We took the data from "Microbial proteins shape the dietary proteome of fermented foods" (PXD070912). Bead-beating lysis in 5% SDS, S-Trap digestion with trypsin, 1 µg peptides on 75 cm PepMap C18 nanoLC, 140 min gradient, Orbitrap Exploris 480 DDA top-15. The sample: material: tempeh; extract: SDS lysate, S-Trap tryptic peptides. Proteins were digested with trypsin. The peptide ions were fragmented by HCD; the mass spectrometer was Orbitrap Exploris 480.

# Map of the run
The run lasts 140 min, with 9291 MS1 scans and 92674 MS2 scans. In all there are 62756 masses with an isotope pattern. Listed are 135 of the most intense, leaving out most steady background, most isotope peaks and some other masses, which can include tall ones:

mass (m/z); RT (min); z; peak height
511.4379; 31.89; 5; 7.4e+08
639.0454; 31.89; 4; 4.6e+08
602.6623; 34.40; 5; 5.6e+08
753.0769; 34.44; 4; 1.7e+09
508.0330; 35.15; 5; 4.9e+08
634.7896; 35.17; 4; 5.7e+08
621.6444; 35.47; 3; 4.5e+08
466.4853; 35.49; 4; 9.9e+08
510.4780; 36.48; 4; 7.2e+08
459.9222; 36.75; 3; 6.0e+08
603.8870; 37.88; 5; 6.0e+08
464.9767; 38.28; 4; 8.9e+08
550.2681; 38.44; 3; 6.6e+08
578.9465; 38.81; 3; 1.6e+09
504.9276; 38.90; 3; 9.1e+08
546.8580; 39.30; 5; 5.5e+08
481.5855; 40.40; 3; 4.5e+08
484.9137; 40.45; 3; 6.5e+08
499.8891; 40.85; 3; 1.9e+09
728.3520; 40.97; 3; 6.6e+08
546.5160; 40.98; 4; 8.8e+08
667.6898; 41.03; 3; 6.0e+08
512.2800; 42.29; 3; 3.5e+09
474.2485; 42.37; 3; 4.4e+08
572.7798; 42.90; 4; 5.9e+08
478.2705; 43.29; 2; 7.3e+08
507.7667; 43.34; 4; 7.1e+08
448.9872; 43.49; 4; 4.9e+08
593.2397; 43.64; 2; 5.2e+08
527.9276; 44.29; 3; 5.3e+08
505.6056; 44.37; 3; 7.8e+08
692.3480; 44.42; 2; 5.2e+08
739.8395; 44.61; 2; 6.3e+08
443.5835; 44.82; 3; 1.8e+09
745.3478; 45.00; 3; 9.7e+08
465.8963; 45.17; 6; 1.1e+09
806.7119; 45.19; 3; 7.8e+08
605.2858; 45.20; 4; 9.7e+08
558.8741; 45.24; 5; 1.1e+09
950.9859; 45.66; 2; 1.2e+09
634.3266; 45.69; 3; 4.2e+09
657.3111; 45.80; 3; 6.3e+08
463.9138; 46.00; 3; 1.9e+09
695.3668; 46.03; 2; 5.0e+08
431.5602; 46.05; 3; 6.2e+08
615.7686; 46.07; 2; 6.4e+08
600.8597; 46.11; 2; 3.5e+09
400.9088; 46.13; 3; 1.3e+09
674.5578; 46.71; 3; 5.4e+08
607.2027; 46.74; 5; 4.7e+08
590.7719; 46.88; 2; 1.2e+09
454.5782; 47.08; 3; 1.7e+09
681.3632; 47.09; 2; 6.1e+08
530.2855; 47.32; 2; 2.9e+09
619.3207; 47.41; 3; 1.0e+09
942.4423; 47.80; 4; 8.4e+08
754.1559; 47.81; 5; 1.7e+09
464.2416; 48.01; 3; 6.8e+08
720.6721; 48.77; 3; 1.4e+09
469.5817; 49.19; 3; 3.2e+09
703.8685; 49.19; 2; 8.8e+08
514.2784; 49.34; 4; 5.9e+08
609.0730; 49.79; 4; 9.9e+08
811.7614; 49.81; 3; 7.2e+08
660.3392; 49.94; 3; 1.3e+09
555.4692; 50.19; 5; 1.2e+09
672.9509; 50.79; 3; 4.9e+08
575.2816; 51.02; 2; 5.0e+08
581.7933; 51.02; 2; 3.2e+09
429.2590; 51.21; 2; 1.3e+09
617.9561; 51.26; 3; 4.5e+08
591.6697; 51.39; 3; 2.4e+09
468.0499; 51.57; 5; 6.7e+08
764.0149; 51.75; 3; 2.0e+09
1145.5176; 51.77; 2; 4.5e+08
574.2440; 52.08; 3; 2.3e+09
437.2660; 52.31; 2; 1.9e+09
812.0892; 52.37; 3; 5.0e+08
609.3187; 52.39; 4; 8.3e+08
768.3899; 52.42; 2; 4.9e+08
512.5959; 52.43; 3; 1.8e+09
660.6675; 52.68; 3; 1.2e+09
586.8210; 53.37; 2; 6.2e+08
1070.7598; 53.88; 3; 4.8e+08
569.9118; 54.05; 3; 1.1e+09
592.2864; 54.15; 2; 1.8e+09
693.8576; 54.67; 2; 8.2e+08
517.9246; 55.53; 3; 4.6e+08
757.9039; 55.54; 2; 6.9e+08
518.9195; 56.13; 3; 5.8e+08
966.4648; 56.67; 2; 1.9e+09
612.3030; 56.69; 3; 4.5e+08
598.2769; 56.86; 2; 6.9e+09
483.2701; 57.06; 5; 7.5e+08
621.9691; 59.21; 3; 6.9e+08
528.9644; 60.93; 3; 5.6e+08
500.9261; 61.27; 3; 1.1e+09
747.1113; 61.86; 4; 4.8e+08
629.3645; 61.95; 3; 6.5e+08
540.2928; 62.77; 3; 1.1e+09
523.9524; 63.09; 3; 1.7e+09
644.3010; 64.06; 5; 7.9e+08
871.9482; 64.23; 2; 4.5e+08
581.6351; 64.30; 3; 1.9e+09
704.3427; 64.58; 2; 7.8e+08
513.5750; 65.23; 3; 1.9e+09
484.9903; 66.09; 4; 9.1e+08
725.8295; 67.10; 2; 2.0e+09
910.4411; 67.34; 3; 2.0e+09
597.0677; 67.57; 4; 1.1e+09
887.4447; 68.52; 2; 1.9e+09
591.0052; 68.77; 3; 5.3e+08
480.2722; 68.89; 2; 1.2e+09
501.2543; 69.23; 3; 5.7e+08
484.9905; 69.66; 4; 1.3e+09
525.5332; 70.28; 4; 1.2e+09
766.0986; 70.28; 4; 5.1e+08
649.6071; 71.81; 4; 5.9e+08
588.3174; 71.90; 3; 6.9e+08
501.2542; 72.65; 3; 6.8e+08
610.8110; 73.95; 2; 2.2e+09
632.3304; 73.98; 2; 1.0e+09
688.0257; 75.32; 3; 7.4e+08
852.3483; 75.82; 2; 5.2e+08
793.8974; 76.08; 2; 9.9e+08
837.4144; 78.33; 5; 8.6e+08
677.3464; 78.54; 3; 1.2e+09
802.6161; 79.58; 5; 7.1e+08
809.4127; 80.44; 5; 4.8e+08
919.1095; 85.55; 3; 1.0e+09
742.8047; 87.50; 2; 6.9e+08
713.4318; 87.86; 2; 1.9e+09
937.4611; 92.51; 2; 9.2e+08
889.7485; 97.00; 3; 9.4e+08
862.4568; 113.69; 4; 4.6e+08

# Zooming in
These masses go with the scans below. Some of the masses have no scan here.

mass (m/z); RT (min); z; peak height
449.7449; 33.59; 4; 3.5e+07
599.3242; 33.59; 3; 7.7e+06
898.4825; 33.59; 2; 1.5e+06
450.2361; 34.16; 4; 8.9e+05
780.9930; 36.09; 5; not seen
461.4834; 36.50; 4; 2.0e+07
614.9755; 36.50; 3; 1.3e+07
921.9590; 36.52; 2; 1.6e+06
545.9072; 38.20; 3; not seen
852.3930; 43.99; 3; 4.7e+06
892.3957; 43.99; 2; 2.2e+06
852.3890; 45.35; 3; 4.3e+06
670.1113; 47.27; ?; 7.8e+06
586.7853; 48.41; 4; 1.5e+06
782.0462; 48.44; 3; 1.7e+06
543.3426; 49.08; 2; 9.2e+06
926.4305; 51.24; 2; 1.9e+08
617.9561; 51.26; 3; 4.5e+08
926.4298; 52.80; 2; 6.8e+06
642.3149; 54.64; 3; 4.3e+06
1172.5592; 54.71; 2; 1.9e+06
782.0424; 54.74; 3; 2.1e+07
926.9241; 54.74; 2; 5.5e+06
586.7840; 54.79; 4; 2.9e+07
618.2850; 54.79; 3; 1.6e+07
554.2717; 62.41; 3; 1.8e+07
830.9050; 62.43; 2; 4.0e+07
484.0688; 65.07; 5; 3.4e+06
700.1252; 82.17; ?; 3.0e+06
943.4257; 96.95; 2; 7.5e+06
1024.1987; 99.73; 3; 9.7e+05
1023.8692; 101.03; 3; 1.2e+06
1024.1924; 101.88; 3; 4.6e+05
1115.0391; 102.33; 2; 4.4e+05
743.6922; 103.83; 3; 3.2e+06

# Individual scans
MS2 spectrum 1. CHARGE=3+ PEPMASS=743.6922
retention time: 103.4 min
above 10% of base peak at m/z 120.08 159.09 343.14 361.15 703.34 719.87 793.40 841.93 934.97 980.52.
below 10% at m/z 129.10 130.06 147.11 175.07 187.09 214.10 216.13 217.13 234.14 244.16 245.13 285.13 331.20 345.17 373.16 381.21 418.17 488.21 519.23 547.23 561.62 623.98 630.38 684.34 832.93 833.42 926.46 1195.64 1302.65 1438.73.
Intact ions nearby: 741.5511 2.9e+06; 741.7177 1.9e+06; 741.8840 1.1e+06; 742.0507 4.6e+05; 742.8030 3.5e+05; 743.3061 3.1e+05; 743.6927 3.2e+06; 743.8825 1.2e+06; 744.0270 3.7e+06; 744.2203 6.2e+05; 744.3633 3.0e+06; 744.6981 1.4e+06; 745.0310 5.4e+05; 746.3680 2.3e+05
Ranked matches:
  SSWWPFGGESKPQFNIFSK [strong]
Fragment annotation:
mz,ion
120.08,imm(F)
129.10,y1-H2O
147.11,y1
159.09,imm(W)
175.07,b2
216.13,y2-H2O
217.13,internal PF-CO
234.14,y2
245.13,internal PF
343.14,b3-H2O
345.17,internal WW-CO
361.15,b3
373.16,internal WW
381.21,y3
488.21,internal PFGGE
519.23,a4
547.23,b4
719.87,y13++
793.40,y14++
832.93,y15-H2O++
833.42,y15-NH3++
841.93,y15++
926.46,y16-NH3++
934.97,y16++
980.52,y8
1195.64,y10
1438.73,y13

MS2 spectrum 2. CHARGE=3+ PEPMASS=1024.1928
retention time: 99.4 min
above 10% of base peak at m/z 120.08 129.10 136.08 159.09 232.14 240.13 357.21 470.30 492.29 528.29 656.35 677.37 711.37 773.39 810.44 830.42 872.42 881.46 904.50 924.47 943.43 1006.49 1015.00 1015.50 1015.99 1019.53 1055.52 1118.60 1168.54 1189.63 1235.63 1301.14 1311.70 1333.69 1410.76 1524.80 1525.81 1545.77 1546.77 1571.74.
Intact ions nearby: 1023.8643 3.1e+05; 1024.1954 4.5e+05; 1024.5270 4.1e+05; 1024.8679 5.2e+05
Ranked matches:
  GTVVLMPKNELEVN(+0.98)PDGSAVDNLNAFLGR [strong]
  GTVVLMPKNELEVNPDGSAVDNLNAFLGR with an M+1 precursor [very weak]
Either deamidation, or the instrument picked a heavier isotope.
Fragment annotation for the first candidate:
mz,ion
120.08,imm(F)
232.14,y2
240.13,b3-H2O
357.21,b4
470.30,b5
492.29,y4
656.35,b12++
677.37,y6
711.37,internal PKNELE
773.39,y15++
904.50,y8
1019.53,y9
1118.60,y10
1189.63,y11
1235.63,y23++
1301.14,y24++
1311.70,b12
1333.69,y13
1410.76,b13
1525.81,b14
1545.77,y15
1546.77,y15 13C

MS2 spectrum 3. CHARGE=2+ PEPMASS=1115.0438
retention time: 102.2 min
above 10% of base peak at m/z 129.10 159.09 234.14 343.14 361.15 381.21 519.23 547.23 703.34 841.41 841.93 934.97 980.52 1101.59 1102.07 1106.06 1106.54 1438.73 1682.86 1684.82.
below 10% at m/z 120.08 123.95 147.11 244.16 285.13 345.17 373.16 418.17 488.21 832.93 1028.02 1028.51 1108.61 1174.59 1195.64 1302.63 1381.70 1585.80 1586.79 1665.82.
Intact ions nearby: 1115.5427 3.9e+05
The same neutral mass as scan 1, in a different charge state. The peaks in common include that scan's y1, y2, y3, y8, y10, y13, y15++ and y16++.
Ranked matches:
  SSWWPFGGESKPQFNIFSK [very strong]
Fragment annotation:
mz,ion
120.08,imm(F)
129.10,y1-H2O
147.11,y1
159.09,imm(W)
234.14,y2
343.14,b3-H2O
345.17,internal WW-CO
361.15,b3
373.16,internal WW
381.21,y3
488.21,internal PFGGE
519.23,a4
547.23,b4
832.93,y15-H2O++
841.93,y15++
934.97,y16++
980.52,y8
1028.02,y17++
1028.51,y17++ 13C
1108.61,y9
1195.64,y10
1381.70,y12
1438.73,y13
1585.80,y14
1665.82,y15-NH3
1682.86,y15

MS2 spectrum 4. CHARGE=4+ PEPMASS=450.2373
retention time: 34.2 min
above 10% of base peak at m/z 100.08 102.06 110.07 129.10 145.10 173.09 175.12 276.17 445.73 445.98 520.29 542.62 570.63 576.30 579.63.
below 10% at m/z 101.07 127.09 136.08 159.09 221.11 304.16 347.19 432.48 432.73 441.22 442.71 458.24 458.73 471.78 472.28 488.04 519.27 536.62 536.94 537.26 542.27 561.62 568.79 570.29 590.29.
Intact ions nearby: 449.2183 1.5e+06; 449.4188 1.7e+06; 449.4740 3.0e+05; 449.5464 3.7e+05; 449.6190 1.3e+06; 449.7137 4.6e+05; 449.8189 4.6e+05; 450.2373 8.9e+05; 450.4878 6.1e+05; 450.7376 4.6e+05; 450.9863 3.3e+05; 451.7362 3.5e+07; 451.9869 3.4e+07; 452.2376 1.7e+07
Ranked matches:
  ATARTEEERVITHER [very strong]
Fragment annotation:
mz,ion
102.06,imm(E)
110.07,imm(H)
145.10,a2
173.09,b2
175.12,y1
221.11,y3++
304.16,y2
347.19,y8+++
432.48,y14++++
441.22,y3
445.73,parent-H2O++++
445.98,parent-NH3++++
458.24,internal ARTE
520.29,y8++
542.27,y4
542.62,y13+++
576.30,y14+++

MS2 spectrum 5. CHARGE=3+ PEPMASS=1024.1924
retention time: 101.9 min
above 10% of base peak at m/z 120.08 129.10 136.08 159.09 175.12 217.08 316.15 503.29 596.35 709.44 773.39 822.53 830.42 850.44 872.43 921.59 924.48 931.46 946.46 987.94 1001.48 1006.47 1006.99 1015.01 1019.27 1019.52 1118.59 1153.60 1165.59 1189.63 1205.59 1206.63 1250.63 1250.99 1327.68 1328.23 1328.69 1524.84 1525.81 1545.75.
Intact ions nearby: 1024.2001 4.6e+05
Ranked matches:
  GTVVLMPKNELEVN(+0.98)PDGSAVDNLNAFLGR [very weak]
  GTVVLMPKN(+0.98)ELEVNPDGSAVDNLNAFLGR [very weak]
  GTVVLMPKNELEVNPDGSAVDNLNAFLGR with an M+1 precursor [very weak]
Fragment annotation for the first candidate:
mz,ion
120.08,imm(F)
175.12,y1
773.39,y15++
1001.48,y19++
1019.52,y9
1118.59,y10
1189.63,y11
1525.81,b14
1545.75,y15

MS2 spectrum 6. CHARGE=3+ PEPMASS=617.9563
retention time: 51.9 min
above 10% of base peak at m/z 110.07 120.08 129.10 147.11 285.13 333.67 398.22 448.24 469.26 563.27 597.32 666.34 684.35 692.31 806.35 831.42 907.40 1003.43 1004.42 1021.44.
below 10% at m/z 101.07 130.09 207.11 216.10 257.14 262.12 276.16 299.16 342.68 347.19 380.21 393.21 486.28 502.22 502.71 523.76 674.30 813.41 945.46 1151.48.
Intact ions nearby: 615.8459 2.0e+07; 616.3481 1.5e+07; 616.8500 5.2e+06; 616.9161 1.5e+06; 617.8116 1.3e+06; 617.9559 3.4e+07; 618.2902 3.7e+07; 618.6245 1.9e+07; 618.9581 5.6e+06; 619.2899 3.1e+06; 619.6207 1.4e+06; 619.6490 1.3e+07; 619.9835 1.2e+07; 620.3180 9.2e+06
Ranked matches:
  HFLAQSFNTNEDTAEK [very strong]
Fragment annotation:
mz,ion
101.07,imm(Q)
110.07,imm(H)
120.08,imm(F)
129.10,y1-H2O
130.09,y1-NH3
147.11,y1
216.10,internal QS
257.14,a2
262.12,internal FN
276.16,y2
285.13,b2
299.16,b5++
333.67,b6-H2O++
342.68,b6++
347.19,y3
380.21,b3-H2O
398.22,b3
448.24,y4
469.26,b4
502.22,y9-H2O++
502.71,y9-NH3++
523.76,b9++
563.27,y5
597.32,b5
666.34,b6-H2O
674.30,y6-H2O
684.35,b6
692.31,y6
806.35,y7
813.41,b7-H2O
831.42,b7
907.40,y8
945.46,b8
1003.43,y9-H2O
1004.42,y9-NH3
1021.44,y9
1151.48,y10-NH3

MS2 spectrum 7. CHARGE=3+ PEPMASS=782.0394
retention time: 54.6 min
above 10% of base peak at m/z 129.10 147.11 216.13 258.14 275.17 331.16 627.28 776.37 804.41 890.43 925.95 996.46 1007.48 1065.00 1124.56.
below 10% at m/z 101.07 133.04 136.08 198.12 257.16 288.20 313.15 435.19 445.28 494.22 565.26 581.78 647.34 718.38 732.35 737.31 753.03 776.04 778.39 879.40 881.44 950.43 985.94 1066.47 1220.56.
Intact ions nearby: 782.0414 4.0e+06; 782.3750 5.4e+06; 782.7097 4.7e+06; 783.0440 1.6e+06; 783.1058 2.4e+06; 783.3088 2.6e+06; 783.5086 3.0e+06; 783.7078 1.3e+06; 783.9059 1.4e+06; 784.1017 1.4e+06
Ranked matches:
  SKDYAGDAAQNVKDYASDAVQK [very strong]
Fragment annotation:
mz,ion
101.07,imm(Q)
129.10,y1-H2O
136.08,imm(Y)
147.11,y1
198.12,b2-H2O
216.13,b2
257.16,y2-H2O
258.14,y2-NH3
275.17,y2
313.15,b3-H2O
331.16,b3
445.28,y4
494.22,b4
565.26,b5
647.34,y6
718.38,y7
732.35,b14++
737.31,b7
753.03,y21+++
776.04,parent-H2O+++
776.37,parent-NH3+++
804.41,y15++
881.44,y8
890.43,y17++
925.95,y18++
950.43,b18++
985.94,b19++
996.46,y9
1007.48,y19++
1065.00,y20++
1124.56,y10
1220.56,b12

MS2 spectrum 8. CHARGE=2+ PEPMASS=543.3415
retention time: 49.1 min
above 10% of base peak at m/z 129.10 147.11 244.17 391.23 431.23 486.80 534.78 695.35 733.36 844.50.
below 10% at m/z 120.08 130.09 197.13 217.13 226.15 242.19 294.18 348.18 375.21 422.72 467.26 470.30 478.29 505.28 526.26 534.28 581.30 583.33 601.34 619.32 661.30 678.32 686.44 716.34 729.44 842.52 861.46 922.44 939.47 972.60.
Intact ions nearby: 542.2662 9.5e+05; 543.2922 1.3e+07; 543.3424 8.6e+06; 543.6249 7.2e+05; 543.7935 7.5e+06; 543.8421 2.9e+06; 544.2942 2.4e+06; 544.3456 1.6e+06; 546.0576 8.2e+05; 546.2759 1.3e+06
Ranked matches:
  IKGTVVLMPK [very strong]
Fragment annotation:
mz,ion
129.10,y1-H2O
130.09,y1-NH3
147.11,y1
226.15,y2-H2O
242.19,b2
244.17,y2
294.18,y5++
375.21,y3
478.29,y9-NH3++
486.80,y9++
842.52,b8
844.50,y8
972.60,y9

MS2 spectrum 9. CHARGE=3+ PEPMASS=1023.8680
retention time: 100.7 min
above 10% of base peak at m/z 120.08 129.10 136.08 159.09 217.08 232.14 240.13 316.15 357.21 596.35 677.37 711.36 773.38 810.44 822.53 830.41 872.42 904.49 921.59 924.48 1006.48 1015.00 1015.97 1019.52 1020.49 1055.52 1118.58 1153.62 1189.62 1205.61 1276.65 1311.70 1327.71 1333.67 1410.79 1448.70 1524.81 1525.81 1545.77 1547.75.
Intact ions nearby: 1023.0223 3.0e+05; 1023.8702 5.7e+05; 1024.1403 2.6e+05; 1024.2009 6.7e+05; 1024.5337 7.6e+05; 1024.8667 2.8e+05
Against scan 2, the neutral mass is about 0.97 Da lighter. Recurring here: scan 2's y6, y8, y9, y10, y11, y13, y15 and y15++. Shifted by that mass: that scan's b14 to 1524.81.
Ranked matches:
  GTVVLMPKNELEVNPDGSAVDNLNAFLGR [strong]
Fragment annotation:
mz,ion
120.08,imm(F)
232.14,y2
240.13,b3-H2O
357.21,b4
677.37,y6
711.36,internal PKNELE
773.38,y15++
830.41,y16++
904.49,y8
1019.52,y9
1118.58,y10
1189.62,y11
1276.65,y12
1311.70,b12
1333.67,y13
1410.79,b13
1448.70,y14
1524.81,b14
1525.81,b14 13C
1545.77,y15

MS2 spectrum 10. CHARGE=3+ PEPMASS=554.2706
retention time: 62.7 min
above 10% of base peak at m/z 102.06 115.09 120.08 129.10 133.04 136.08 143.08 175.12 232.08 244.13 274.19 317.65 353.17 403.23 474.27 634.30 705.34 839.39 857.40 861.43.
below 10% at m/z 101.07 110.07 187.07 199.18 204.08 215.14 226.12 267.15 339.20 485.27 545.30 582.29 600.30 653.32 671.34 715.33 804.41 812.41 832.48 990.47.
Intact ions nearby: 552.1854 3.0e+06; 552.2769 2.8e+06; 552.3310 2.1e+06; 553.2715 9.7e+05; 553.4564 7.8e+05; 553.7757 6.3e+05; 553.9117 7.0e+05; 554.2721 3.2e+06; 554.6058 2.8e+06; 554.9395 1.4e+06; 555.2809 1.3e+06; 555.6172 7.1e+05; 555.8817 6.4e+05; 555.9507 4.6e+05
Ranked matches:
  AATLQDAEGVAC(+57.02)AEVR [very strong]
Fragment annotation:
mz,ion
101.07,imm(Q)
102.06,imm(E)
115.09,a2
133.04,imm(C(cam))
143.08,b2
175.12,y1
187.07,internal DA
204.08,internal AC(+57.02)-CO
215.14,internal TL
226.12,b3-H2O
232.08,internal AC(+57.02)
244.13,b3
274.19,y2
317.65,y5++
339.20,b4-H2O
353.17,y6++
403.23,y3
474.27,y4
485.27,b5
582.29,b6-H2O
600.30,b6
634.30,y5
653.32,b7-H2O
671.34,b7
705.34,y6
804.41,y7
839.39,b9-H2O
857.40,b9
861.43,y8
990.47,y9

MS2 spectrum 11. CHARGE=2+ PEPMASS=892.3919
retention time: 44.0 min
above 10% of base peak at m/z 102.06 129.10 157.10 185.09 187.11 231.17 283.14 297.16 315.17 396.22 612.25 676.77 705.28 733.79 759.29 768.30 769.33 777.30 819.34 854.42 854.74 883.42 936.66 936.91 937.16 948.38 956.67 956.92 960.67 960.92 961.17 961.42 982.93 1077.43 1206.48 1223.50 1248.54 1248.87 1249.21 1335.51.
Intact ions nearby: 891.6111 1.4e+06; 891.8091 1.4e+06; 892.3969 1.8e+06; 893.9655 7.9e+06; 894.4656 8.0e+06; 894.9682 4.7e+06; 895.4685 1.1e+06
Ranked matches:
  QGQHQQEEEEEGGSVL [strong]
Fragment annotation:
mz,ion
102.06,imm(E)
231.17,y2
612.25,b10++
676.77,b11++
705.28,b12++
733.79,b13++
768.30,b14-H2O++
819.34,b7-NH3
948.38,b8-NH3
1077.43,b9-NH3
1223.50,b10
1335.51,b11-NH3

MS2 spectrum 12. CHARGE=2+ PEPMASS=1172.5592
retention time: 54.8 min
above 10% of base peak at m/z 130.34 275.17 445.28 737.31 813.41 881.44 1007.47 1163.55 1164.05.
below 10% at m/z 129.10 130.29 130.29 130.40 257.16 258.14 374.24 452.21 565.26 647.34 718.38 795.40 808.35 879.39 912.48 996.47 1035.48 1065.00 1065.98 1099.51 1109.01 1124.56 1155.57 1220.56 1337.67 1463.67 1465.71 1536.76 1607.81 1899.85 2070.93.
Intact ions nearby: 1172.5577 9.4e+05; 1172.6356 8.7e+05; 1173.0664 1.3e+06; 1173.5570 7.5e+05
The same neutral mass as scan 7, in a different charge state and at about the same time. Shared peaks include that scan's y2, y4, y6, y7, y8, y9, y10 and y20++.
Ranked matches:
  SKDYAGDAAQNVKDYASDAVQK [very strong]
Fragment annotation:
mz,ion
129.10,y1-H2O
257.16,y2-H2O
258.14,y2-NH3
275.17,y2
374.24,y3
445.28,y4
565.26,b5
647.34,y6
718.38,y7
737.31,b7
795.40,y15-H2O++
808.35,b8
879.39,b9
881.44,y8
996.47,y9
1035.48,b20++
1065.00,y20++
1099.51,b21++
1124.56,y10
1163.55,parent-H2O++
1164.05,parent-NH3++
1220.56,b12
1337.67,y12
1463.67,b14
1536.76,y14
1607.81,y15
1899.85,b18

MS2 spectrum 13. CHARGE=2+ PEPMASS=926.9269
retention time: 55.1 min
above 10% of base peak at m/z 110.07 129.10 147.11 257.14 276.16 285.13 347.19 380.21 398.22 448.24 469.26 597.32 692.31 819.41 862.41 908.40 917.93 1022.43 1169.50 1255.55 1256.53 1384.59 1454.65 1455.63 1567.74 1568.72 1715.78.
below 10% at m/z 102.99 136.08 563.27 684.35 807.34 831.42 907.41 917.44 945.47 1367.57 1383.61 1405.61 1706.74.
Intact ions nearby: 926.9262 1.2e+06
Compared with scan 6, this peptide measures about 0.99 Da heavier. The peaks in common include scan 6's b7, b8, y1, y2, y3, y4, y5 and y6. Moved by the same mass: scan 6's y7 to 807.34, y8 to 908.40, y9 to 1022.43.
Ranked matches:
  HFLAQSFNTN(+0.98)EDTAEK [very strong]
Fragment annotation:
mz,ion
110.07,imm(H)
129.10,y1-H2O
147.11,y1
257.14,a2
276.16,y2
285.13,b2
347.19,y3
380.21,b3-H2O
398.22,b3
448.24,y4
469.26,b4
563.27,y5
597.32,b5
684.35,b6
692.31,y6
807.34,y7
831.42,b7
908.40,y8
917.93,parent-H2O++
945.47,b8
1022.43,y9
1169.50,y10
1256.53,y11
1367.57,y12-NH3
1384.59,y12
1405.61,b12
1455.63,y13
1568.72,y14
1706.74,b15
1715.78,y15

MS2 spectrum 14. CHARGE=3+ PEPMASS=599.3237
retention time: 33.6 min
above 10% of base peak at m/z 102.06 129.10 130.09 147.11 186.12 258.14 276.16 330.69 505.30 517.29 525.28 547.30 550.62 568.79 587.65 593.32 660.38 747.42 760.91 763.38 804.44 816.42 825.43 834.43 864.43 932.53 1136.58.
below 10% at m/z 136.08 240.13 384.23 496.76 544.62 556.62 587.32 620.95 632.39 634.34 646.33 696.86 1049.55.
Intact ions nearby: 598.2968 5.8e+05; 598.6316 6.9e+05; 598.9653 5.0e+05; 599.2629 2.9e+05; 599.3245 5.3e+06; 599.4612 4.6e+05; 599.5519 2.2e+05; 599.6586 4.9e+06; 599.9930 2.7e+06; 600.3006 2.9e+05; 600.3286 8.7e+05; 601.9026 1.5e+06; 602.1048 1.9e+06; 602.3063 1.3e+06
Ranked matches:
  RAVGYLSGKTEETKEK [very strong]
Fragment annotation:
mz,ion
102.06,imm(E)
129.10,y1-H2O
130.09,y1-NH3
136.08,imm(Y)
147.11,y1
186.12,internal GK
258.14,y2-H2O
276.16,y2
330.69,b6++
384.23,b4
496.76,y8++
505.30,y4
517.29,b10++
525.28,y9++
547.30,b5
568.79,y10++
593.32,parent-H2O+++
632.39,a6
634.34,y5
646.33,b12++
660.38,b6
696.86,b13++
747.42,b7
760.91,b14++
763.38,y6
804.44,b8
816.42,b15-H2O++
825.43,b15++
864.43,y7
932.53,b9
1049.55,y9
1136.58,y10

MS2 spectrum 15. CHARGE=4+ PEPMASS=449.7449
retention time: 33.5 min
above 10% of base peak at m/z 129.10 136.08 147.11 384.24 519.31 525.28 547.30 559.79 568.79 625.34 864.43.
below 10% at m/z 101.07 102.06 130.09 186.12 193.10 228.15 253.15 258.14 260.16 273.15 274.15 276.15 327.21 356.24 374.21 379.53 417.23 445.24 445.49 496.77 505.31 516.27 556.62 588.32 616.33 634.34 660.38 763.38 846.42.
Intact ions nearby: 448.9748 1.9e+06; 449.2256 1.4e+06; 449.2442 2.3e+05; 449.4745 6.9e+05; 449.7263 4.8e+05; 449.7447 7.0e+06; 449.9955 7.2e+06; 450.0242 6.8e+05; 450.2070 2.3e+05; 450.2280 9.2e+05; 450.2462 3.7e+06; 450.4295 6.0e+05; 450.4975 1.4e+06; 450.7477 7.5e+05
Same neutral mass as scan 14, at another charge and at about the same time. The peaks in common include that scan's y1, y2, y5, y6, y7, y8++, y9++ and y10++.
Ranked matches:
  RAVGYLSGKTEETKEK [very strong]
Fragment annotation:
mz,ion
102.06,imm(E)
129.10,y1-H2O
130.09,y1-NH3
136.08,imm(Y)
147.11,y1
186.12,internal GK
228.15,b2
253.15,y4++
258.14,y2-H2O
273.15,internal SGK
274.15,b5++
276.15,y2
327.21,b3
356.24,a4
374.21,internal SGKT
379.53,y10+++
384.24,b4
417.23,y11+++
445.24,parent-H2O++++
445.49,parent-H2O++++ 13C
496.77,y8++
516.27,y9-H2O++
519.31,a5
525.28,y9++
547.30,b5
559.79,y10-H2O++
568.79,y10++
616.33,y5-H2O
625.34,y11++
634.34,y5
660.38,b6
763.38,y6
846.42,y7-H2O
864.43,y7

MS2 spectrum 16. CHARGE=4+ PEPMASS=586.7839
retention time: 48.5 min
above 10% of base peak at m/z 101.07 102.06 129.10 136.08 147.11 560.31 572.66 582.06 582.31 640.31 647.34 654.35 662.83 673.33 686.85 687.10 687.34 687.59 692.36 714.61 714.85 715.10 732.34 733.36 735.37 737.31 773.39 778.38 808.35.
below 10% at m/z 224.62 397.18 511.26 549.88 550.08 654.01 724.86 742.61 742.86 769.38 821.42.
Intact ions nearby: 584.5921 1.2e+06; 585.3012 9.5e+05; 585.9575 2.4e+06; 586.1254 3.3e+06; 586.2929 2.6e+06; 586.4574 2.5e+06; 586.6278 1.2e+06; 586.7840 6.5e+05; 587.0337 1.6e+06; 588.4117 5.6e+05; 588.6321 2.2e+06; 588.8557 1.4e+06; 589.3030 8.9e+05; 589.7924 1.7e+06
Same neutral mass as scan 12, at another charge, but 6 min earlier. The peaks in common include scan 12's b7, b8 and y6.
Ranked matches:
  SKDYAGDAAQNVKDYASDAVQK [strong]
Fragment annotation:
mz,ion
101.07,imm(Q)
129.10,y1-H2O
136.08,imm(Y)
147.11,y1
560.31,y5
647.34,y6
724.86,y13-NH3++
732.34,b14++
737.31,b7
808.35,b8

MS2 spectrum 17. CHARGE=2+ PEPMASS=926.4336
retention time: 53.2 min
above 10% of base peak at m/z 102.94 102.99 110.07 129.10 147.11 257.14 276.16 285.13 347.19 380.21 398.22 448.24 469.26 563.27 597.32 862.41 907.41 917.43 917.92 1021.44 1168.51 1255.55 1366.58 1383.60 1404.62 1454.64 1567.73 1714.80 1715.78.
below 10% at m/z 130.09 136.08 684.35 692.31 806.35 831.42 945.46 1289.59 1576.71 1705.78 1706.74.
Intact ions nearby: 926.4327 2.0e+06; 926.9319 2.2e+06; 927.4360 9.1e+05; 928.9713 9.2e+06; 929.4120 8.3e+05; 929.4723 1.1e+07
The same neutral mass as scan 6, at another charge. Recurring here: that scan's y2, y3, y4, y5, y6, y7, y8 and y9.
Ranked matches:
  HFLAQSFNTNEDTAEK [very strong]
Fragment annotation:
mz,ion
110.07,imm(H)
129.10,y1-H2O
130.09,y1-NH3
147.11,y1
257.14,a2
276.16,y2
285.13,b2
347.19,y3
380.21,b3-H2O
398.22,b3
448.24,y4
469.26,b4
563.27,y5
597.32,b5
684.35,b6
692.31,y6
806.35,y7
831.42,b7
907.41,y8
917.43,parent-H2O++
917.92,parent-NH3++
945.46,b8
1021.44,y9
1168.51,y10
1255.55,y11
1289.59,b11
1366.58,y12-NH3
1383.60,y12
1404.62,b12
1454.64,y13
1567.73,y14
1576.71,b14
1714.80,y15

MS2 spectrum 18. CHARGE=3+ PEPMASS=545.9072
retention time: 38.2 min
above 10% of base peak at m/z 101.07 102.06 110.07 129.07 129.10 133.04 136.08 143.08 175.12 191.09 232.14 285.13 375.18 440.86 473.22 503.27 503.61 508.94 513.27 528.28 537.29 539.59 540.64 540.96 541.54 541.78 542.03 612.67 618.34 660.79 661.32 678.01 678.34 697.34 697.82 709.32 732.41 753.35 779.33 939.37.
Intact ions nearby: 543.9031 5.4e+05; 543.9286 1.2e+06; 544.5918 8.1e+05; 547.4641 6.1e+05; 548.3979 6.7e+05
Ranked matches:
  RSMPPQC(+57.02)SC(+57.02)EDIR [moderate]
Fragment annotation:
mz,ion
101.07,imm(Q)
102.06,imm(E)
133.04,imm(C(cam))
175.12,y1
375.18,b3
697.34,b6
779.33,y6
939.37,y7

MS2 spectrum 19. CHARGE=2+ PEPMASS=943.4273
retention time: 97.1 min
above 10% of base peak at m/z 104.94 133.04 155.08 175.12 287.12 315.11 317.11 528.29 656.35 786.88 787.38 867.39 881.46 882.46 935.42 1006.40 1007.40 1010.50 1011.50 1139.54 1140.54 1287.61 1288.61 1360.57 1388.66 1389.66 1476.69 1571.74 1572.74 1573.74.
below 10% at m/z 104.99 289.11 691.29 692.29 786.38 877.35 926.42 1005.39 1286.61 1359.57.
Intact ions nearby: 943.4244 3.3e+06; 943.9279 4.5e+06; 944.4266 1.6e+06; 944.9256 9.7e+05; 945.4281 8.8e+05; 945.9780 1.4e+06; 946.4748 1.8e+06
Ranked matches:
  PGC(+57.02)PSTFEEPQQPQQR [very strong]
Fragment annotation:
mz,ion
133.04,imm(C(cam))
155.08,b2
175.12,y1
287.12,a3
315.11,b3
528.29,y4
656.35,y5
691.29,internal PSTFEE
786.38,y13++
881.46,y7
1005.39,b9
1010.50,y8
1139.54,y9
1286.61,y10
1571.74,y13

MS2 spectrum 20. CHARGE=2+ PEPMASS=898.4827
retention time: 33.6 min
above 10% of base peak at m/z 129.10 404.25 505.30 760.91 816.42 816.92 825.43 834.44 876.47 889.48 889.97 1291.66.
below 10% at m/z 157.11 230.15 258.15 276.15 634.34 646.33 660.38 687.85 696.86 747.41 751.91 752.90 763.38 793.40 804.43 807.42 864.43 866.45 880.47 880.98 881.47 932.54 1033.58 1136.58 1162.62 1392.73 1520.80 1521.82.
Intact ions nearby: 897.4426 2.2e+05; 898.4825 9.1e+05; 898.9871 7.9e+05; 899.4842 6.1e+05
The same neutral mass as scan 15, in a different charge state and at about the same time. Shared peaks include that scan's b6, y2, y5, y6 and y7.
Ranked matches:
  RAVGYLSGKTEETKEK [very strong]
Fragment annotation:
mz,ion
129.10,y1-H2O
230.15,internal KT
258.15,y2-H2O
276.15,y2
404.25,y3
505.30,y4
634.34,y5
646.33,b12++
660.38,b6
687.85,b13-H2O++
696.86,b13++
747.41,b7
751.91,b14-H2O++
760.91,b14++
763.38,y6
804.43,b8
816.42,b15-H2O++
816.92,b15-NH3++
825.43,b15++
864.43,y7
889.48,parent-H2O++
889.97,parent-NH3++
932.54,b9
1033.58,b10
1136.58,y10
1162.62,b11
1291.66,b12
1392.73,b13
1520.80,b14

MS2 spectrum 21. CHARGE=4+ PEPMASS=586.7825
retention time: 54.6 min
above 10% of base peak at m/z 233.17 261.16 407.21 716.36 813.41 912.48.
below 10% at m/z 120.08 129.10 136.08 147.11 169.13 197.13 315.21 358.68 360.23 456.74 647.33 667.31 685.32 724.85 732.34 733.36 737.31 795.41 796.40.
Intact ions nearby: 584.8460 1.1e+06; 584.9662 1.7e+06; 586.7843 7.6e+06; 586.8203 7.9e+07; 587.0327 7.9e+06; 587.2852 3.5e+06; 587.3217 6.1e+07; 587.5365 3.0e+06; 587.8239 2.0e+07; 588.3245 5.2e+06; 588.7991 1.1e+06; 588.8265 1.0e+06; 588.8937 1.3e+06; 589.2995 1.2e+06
Same neutral mass as scan 7, in a different charge state and at about the same time. The peaks in common include that scan's b7, b14++, y1 and y6.
Ranked matches:
  SKDYAGDAAQNVKDYASDAVQK [weak]
Fragment annotation:
mz,ion
129.10,y1-H2O
136.08,imm(Y)
147.11,y1
647.33,y6
724.85,y13-NH3++
732.34,b14++
733.36,y13++
737.31,b7
Probable second peptide in the scan: FLVPPQESQK [z=2] - b2 261.16, b3 360.23, y6 716.36, y7 813.41, y8 912.48

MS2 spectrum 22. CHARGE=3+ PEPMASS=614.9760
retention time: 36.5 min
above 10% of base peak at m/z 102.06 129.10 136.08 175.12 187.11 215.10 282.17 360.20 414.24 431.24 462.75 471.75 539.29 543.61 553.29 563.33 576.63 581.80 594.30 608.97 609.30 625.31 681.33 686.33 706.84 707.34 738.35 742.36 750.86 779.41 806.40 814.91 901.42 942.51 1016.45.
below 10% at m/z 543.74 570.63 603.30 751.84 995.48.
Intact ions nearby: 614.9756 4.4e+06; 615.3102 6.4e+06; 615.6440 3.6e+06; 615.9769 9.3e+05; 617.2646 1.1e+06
Ranked matches:
  DVKERAKDYGSYAQGR [very strong]
Fragment annotation:
mz,ion
102.06,imm(E)
136.08,imm(Y)
175.12,y1
187.11,a2
215.10,b2
360.20,y3
414.24,b7++
431.24,y4
462.75,b8-H2O++
471.75,b8++
543.61,y14+++
553.29,b9++
576.63,y15+++
581.80,b10++
594.30,y5
608.97,parent-H2O+++
609.30,parent-NH3+++
625.31,b11++
681.33,y6
706.84,b12++
707.34,b12++ 13C
738.35,y7
750.86,y13++
806.40,b14++
814.91,y14++
901.42,y8
942.51,b8
1016.45,y9

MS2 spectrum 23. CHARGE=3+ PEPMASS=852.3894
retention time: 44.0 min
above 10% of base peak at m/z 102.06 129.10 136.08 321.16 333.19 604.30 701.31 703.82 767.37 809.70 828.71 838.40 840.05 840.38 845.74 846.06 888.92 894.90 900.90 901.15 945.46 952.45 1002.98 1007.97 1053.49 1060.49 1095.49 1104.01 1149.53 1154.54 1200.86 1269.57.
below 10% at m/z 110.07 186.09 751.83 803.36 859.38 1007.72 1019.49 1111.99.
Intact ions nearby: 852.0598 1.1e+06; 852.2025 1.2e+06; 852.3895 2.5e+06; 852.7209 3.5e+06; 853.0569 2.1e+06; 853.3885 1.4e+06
Ranked matches:
  AGGYSDDINKQHDTTNAYGVDTGR [very strong]
Fragment annotation:
mz,ion
110.07,imm(H)
136.08,imm(Y)
186.09,b3
333.19,y3
604.30,y6
701.31,b13++
703.82,y13++
751.83,b14++
767.37,y7
809.70,y22+++
828.71,y23+++
838.40,y8
859.38,b16++
888.92,y16++
894.90,b17++
945.46,y17++
952.45,y9
1002.98,y18++
1053.49,y10
1060.49,y19++
1095.49,y20-NH3++
1104.01,y20++
1111.99,b21++
1149.53,b11
1154.54,y11
1269.57,y12

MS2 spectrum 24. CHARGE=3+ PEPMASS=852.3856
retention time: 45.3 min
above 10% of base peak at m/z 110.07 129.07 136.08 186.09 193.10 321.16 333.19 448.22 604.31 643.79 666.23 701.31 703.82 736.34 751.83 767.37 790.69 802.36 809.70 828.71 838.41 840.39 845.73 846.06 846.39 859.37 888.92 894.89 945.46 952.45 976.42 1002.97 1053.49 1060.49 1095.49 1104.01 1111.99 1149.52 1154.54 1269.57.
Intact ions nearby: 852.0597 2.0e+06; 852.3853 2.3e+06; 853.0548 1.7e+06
Same precursor as scan 23. Shared peaks include that scan's y13++, y16++, y17++, y18++, y19++, y20++, y22+++ and y23+++.
Ranked matches:
  AGGYSDDINKQHDTTNAYGVDTGR [very strong]
Fragment annotation:
mz,ion
110.07,imm(H)
129.07,b2
136.08,imm(Y)
186.09,b3
333.19,y3
448.22,y4
604.31,y6
643.79,b12++
666.23,b7
701.31,b13++
703.82,y13++
751.83,b14++
767.37,y7
790.69,y21+++
802.36,b15++
809.70,y22+++
828.71,y23+++
838.41,y8
846.39,parent-H2O+++
859.37,b16++
888.92,y16++
894.89,b17++
945.46,y17++
952.45,y9
976.42,b18++
1002.97,y18++
1053.49,y10
1060.49,y19++
1095.49,y20-NH3++
1104.01,y20++
1111.99,b21++
1149.52,b11
1154.54,y11
1269.57,y12

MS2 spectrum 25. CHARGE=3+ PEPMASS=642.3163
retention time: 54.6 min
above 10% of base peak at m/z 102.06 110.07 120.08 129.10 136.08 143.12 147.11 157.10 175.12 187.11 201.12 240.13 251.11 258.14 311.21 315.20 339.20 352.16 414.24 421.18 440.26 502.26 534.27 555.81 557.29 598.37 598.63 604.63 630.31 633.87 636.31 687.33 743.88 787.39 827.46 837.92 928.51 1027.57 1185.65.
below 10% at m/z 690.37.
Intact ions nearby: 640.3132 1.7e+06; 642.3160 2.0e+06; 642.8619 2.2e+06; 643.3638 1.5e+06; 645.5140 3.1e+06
Ranked matches:
  (+42.01)-AHTSLPSADAGMDAVQRR [strong]
Fragment annotation:
mz,ion
110.07,imm(H)
175.12,y1
201.12,internal SL
251.11,b2
315.20,y5++
352.16,b3
421.18,b4-H2O
502.26,y9++
534.27,b5-H2O
604.63,y17+++
636.31,parent-H2O+++
687.33,y13++
743.88,y14++
787.39,y15++
837.92,y16++

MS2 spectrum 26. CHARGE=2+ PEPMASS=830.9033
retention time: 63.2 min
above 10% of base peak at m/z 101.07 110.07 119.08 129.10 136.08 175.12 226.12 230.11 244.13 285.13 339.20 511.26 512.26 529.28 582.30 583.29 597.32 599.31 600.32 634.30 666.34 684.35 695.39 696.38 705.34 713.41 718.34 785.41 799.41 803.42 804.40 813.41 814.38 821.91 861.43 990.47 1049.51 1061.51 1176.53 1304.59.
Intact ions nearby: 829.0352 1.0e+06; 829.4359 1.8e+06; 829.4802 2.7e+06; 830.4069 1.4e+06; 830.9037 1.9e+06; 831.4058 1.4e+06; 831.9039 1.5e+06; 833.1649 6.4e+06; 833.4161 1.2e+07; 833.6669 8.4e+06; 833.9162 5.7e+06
The same neutral mass as scan 10, at another charge and at about the same time. Shared peaks include scan 10's b3, y1, y5, y6, y7, y8 and y9.
Ranked matches:
  AATLQDAEGVAC(+57.02)AEVR [very strong]
Fragment annotation:
mz,ion
101.07,imm(Q)
175.12,y1
226.12,b3-H2O
244.13,b3
339.20,b4-H2O
634.30,y5
705.34,y6
804.40,y7
861.43,y8
990.47,y9
1061.51,y10
1176.53,y11
1304.59,y12

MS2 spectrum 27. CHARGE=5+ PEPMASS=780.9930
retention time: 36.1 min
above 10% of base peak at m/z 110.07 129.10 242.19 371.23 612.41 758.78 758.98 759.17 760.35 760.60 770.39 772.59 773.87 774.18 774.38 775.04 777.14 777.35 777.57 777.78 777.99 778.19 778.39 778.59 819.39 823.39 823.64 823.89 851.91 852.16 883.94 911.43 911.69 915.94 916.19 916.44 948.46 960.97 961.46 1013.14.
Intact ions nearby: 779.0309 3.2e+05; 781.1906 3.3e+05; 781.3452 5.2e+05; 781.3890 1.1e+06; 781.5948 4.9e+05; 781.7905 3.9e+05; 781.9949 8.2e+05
Ranked matches:
  IKEKLPGVGGGNNNKEHAHTTTAPTTATNHPADQHEK [weak]
Fragment annotation:
mz,ion
110.07,imm(H)
129.10,y1-H2O
242.19,b2
371.23,b3
612.41,b5
773.87,y14++
774.38,y14++ 13C
960.97,y18++
961.46,y8

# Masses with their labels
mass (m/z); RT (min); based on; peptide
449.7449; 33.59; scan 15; RAVGYLSGKTEETKEK
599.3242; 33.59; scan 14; RAVGYLSGKTEETKEK
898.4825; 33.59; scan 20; RAVGYLSGKTEETKEK
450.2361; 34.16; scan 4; ATARTEEERVITHER
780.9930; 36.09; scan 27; IKEKLPGVGGGNNNKEHAHTTTAPTTATNHPADQHEK (uncertain)
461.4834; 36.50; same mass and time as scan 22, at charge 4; DVKERAKDYGSYAQGR
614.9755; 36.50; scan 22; DVKERAKDYGSYAQGR
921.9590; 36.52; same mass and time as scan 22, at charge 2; DVKERAKDYGSYAQGR
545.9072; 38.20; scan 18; RSMPPQC(+57.02)SC(+57.02)EDIR (uncertain)
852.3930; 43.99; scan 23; AGGYSDDINKQHDTTNAYGVDTGR
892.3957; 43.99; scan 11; QGQHQQEEEEEGGSVL
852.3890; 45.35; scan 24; AGGYSDDINKQHDTTNAYGVDTGR
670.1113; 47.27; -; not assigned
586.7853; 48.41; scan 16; SKDYAGDAAQNVKDYASDAVQK
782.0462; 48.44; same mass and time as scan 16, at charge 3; SKDYAGDAAQNVKDYASDAVQK
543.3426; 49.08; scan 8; IKGTVVLMPK
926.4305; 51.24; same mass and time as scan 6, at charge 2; HFLAQSFNTNEDTAEK
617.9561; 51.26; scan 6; HFLAQSFNTNEDTAEK
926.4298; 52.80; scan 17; HFLAQSFNTNEDTAEK
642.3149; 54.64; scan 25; (+42.01)-AHTSLPSADAGMDAVQRR
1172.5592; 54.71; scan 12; SKDYAGDAAQNVKDYASDAVQK
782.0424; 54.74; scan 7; SKDYAGDAAQNVKDYASDAVQK
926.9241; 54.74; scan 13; HFLAQSFNTN(+0.98)EDTAEK
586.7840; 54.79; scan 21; SKDYAGDAAQNVKDYASDAVQK (uncertain)
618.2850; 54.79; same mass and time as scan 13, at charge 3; HFLAQSFNTN(+0.98)EDTAEK
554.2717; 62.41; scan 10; AATLQDAEGVAC(+57.02)AEVR
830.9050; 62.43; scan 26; AATLQDAEGVAC(+57.02)AEVR
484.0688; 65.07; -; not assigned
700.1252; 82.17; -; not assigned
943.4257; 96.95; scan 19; PGC(+57.02)PSTFEEPQQPQQR
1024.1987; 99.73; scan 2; GTVVLMPKNELEVN(+0.98)PDGSAVDNLNAFLGR
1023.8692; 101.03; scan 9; GTVVLMPKNELEVNPDGSAVDNLNAFLGR
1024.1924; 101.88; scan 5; GTVVLMPKNELEVN(+0.98)PDGSAVDNLNAFLGR (only a guess)
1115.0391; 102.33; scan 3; SSWWPFGGESKPQFNIFSK
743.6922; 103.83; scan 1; SSWWPFGGESKPQFNIFSK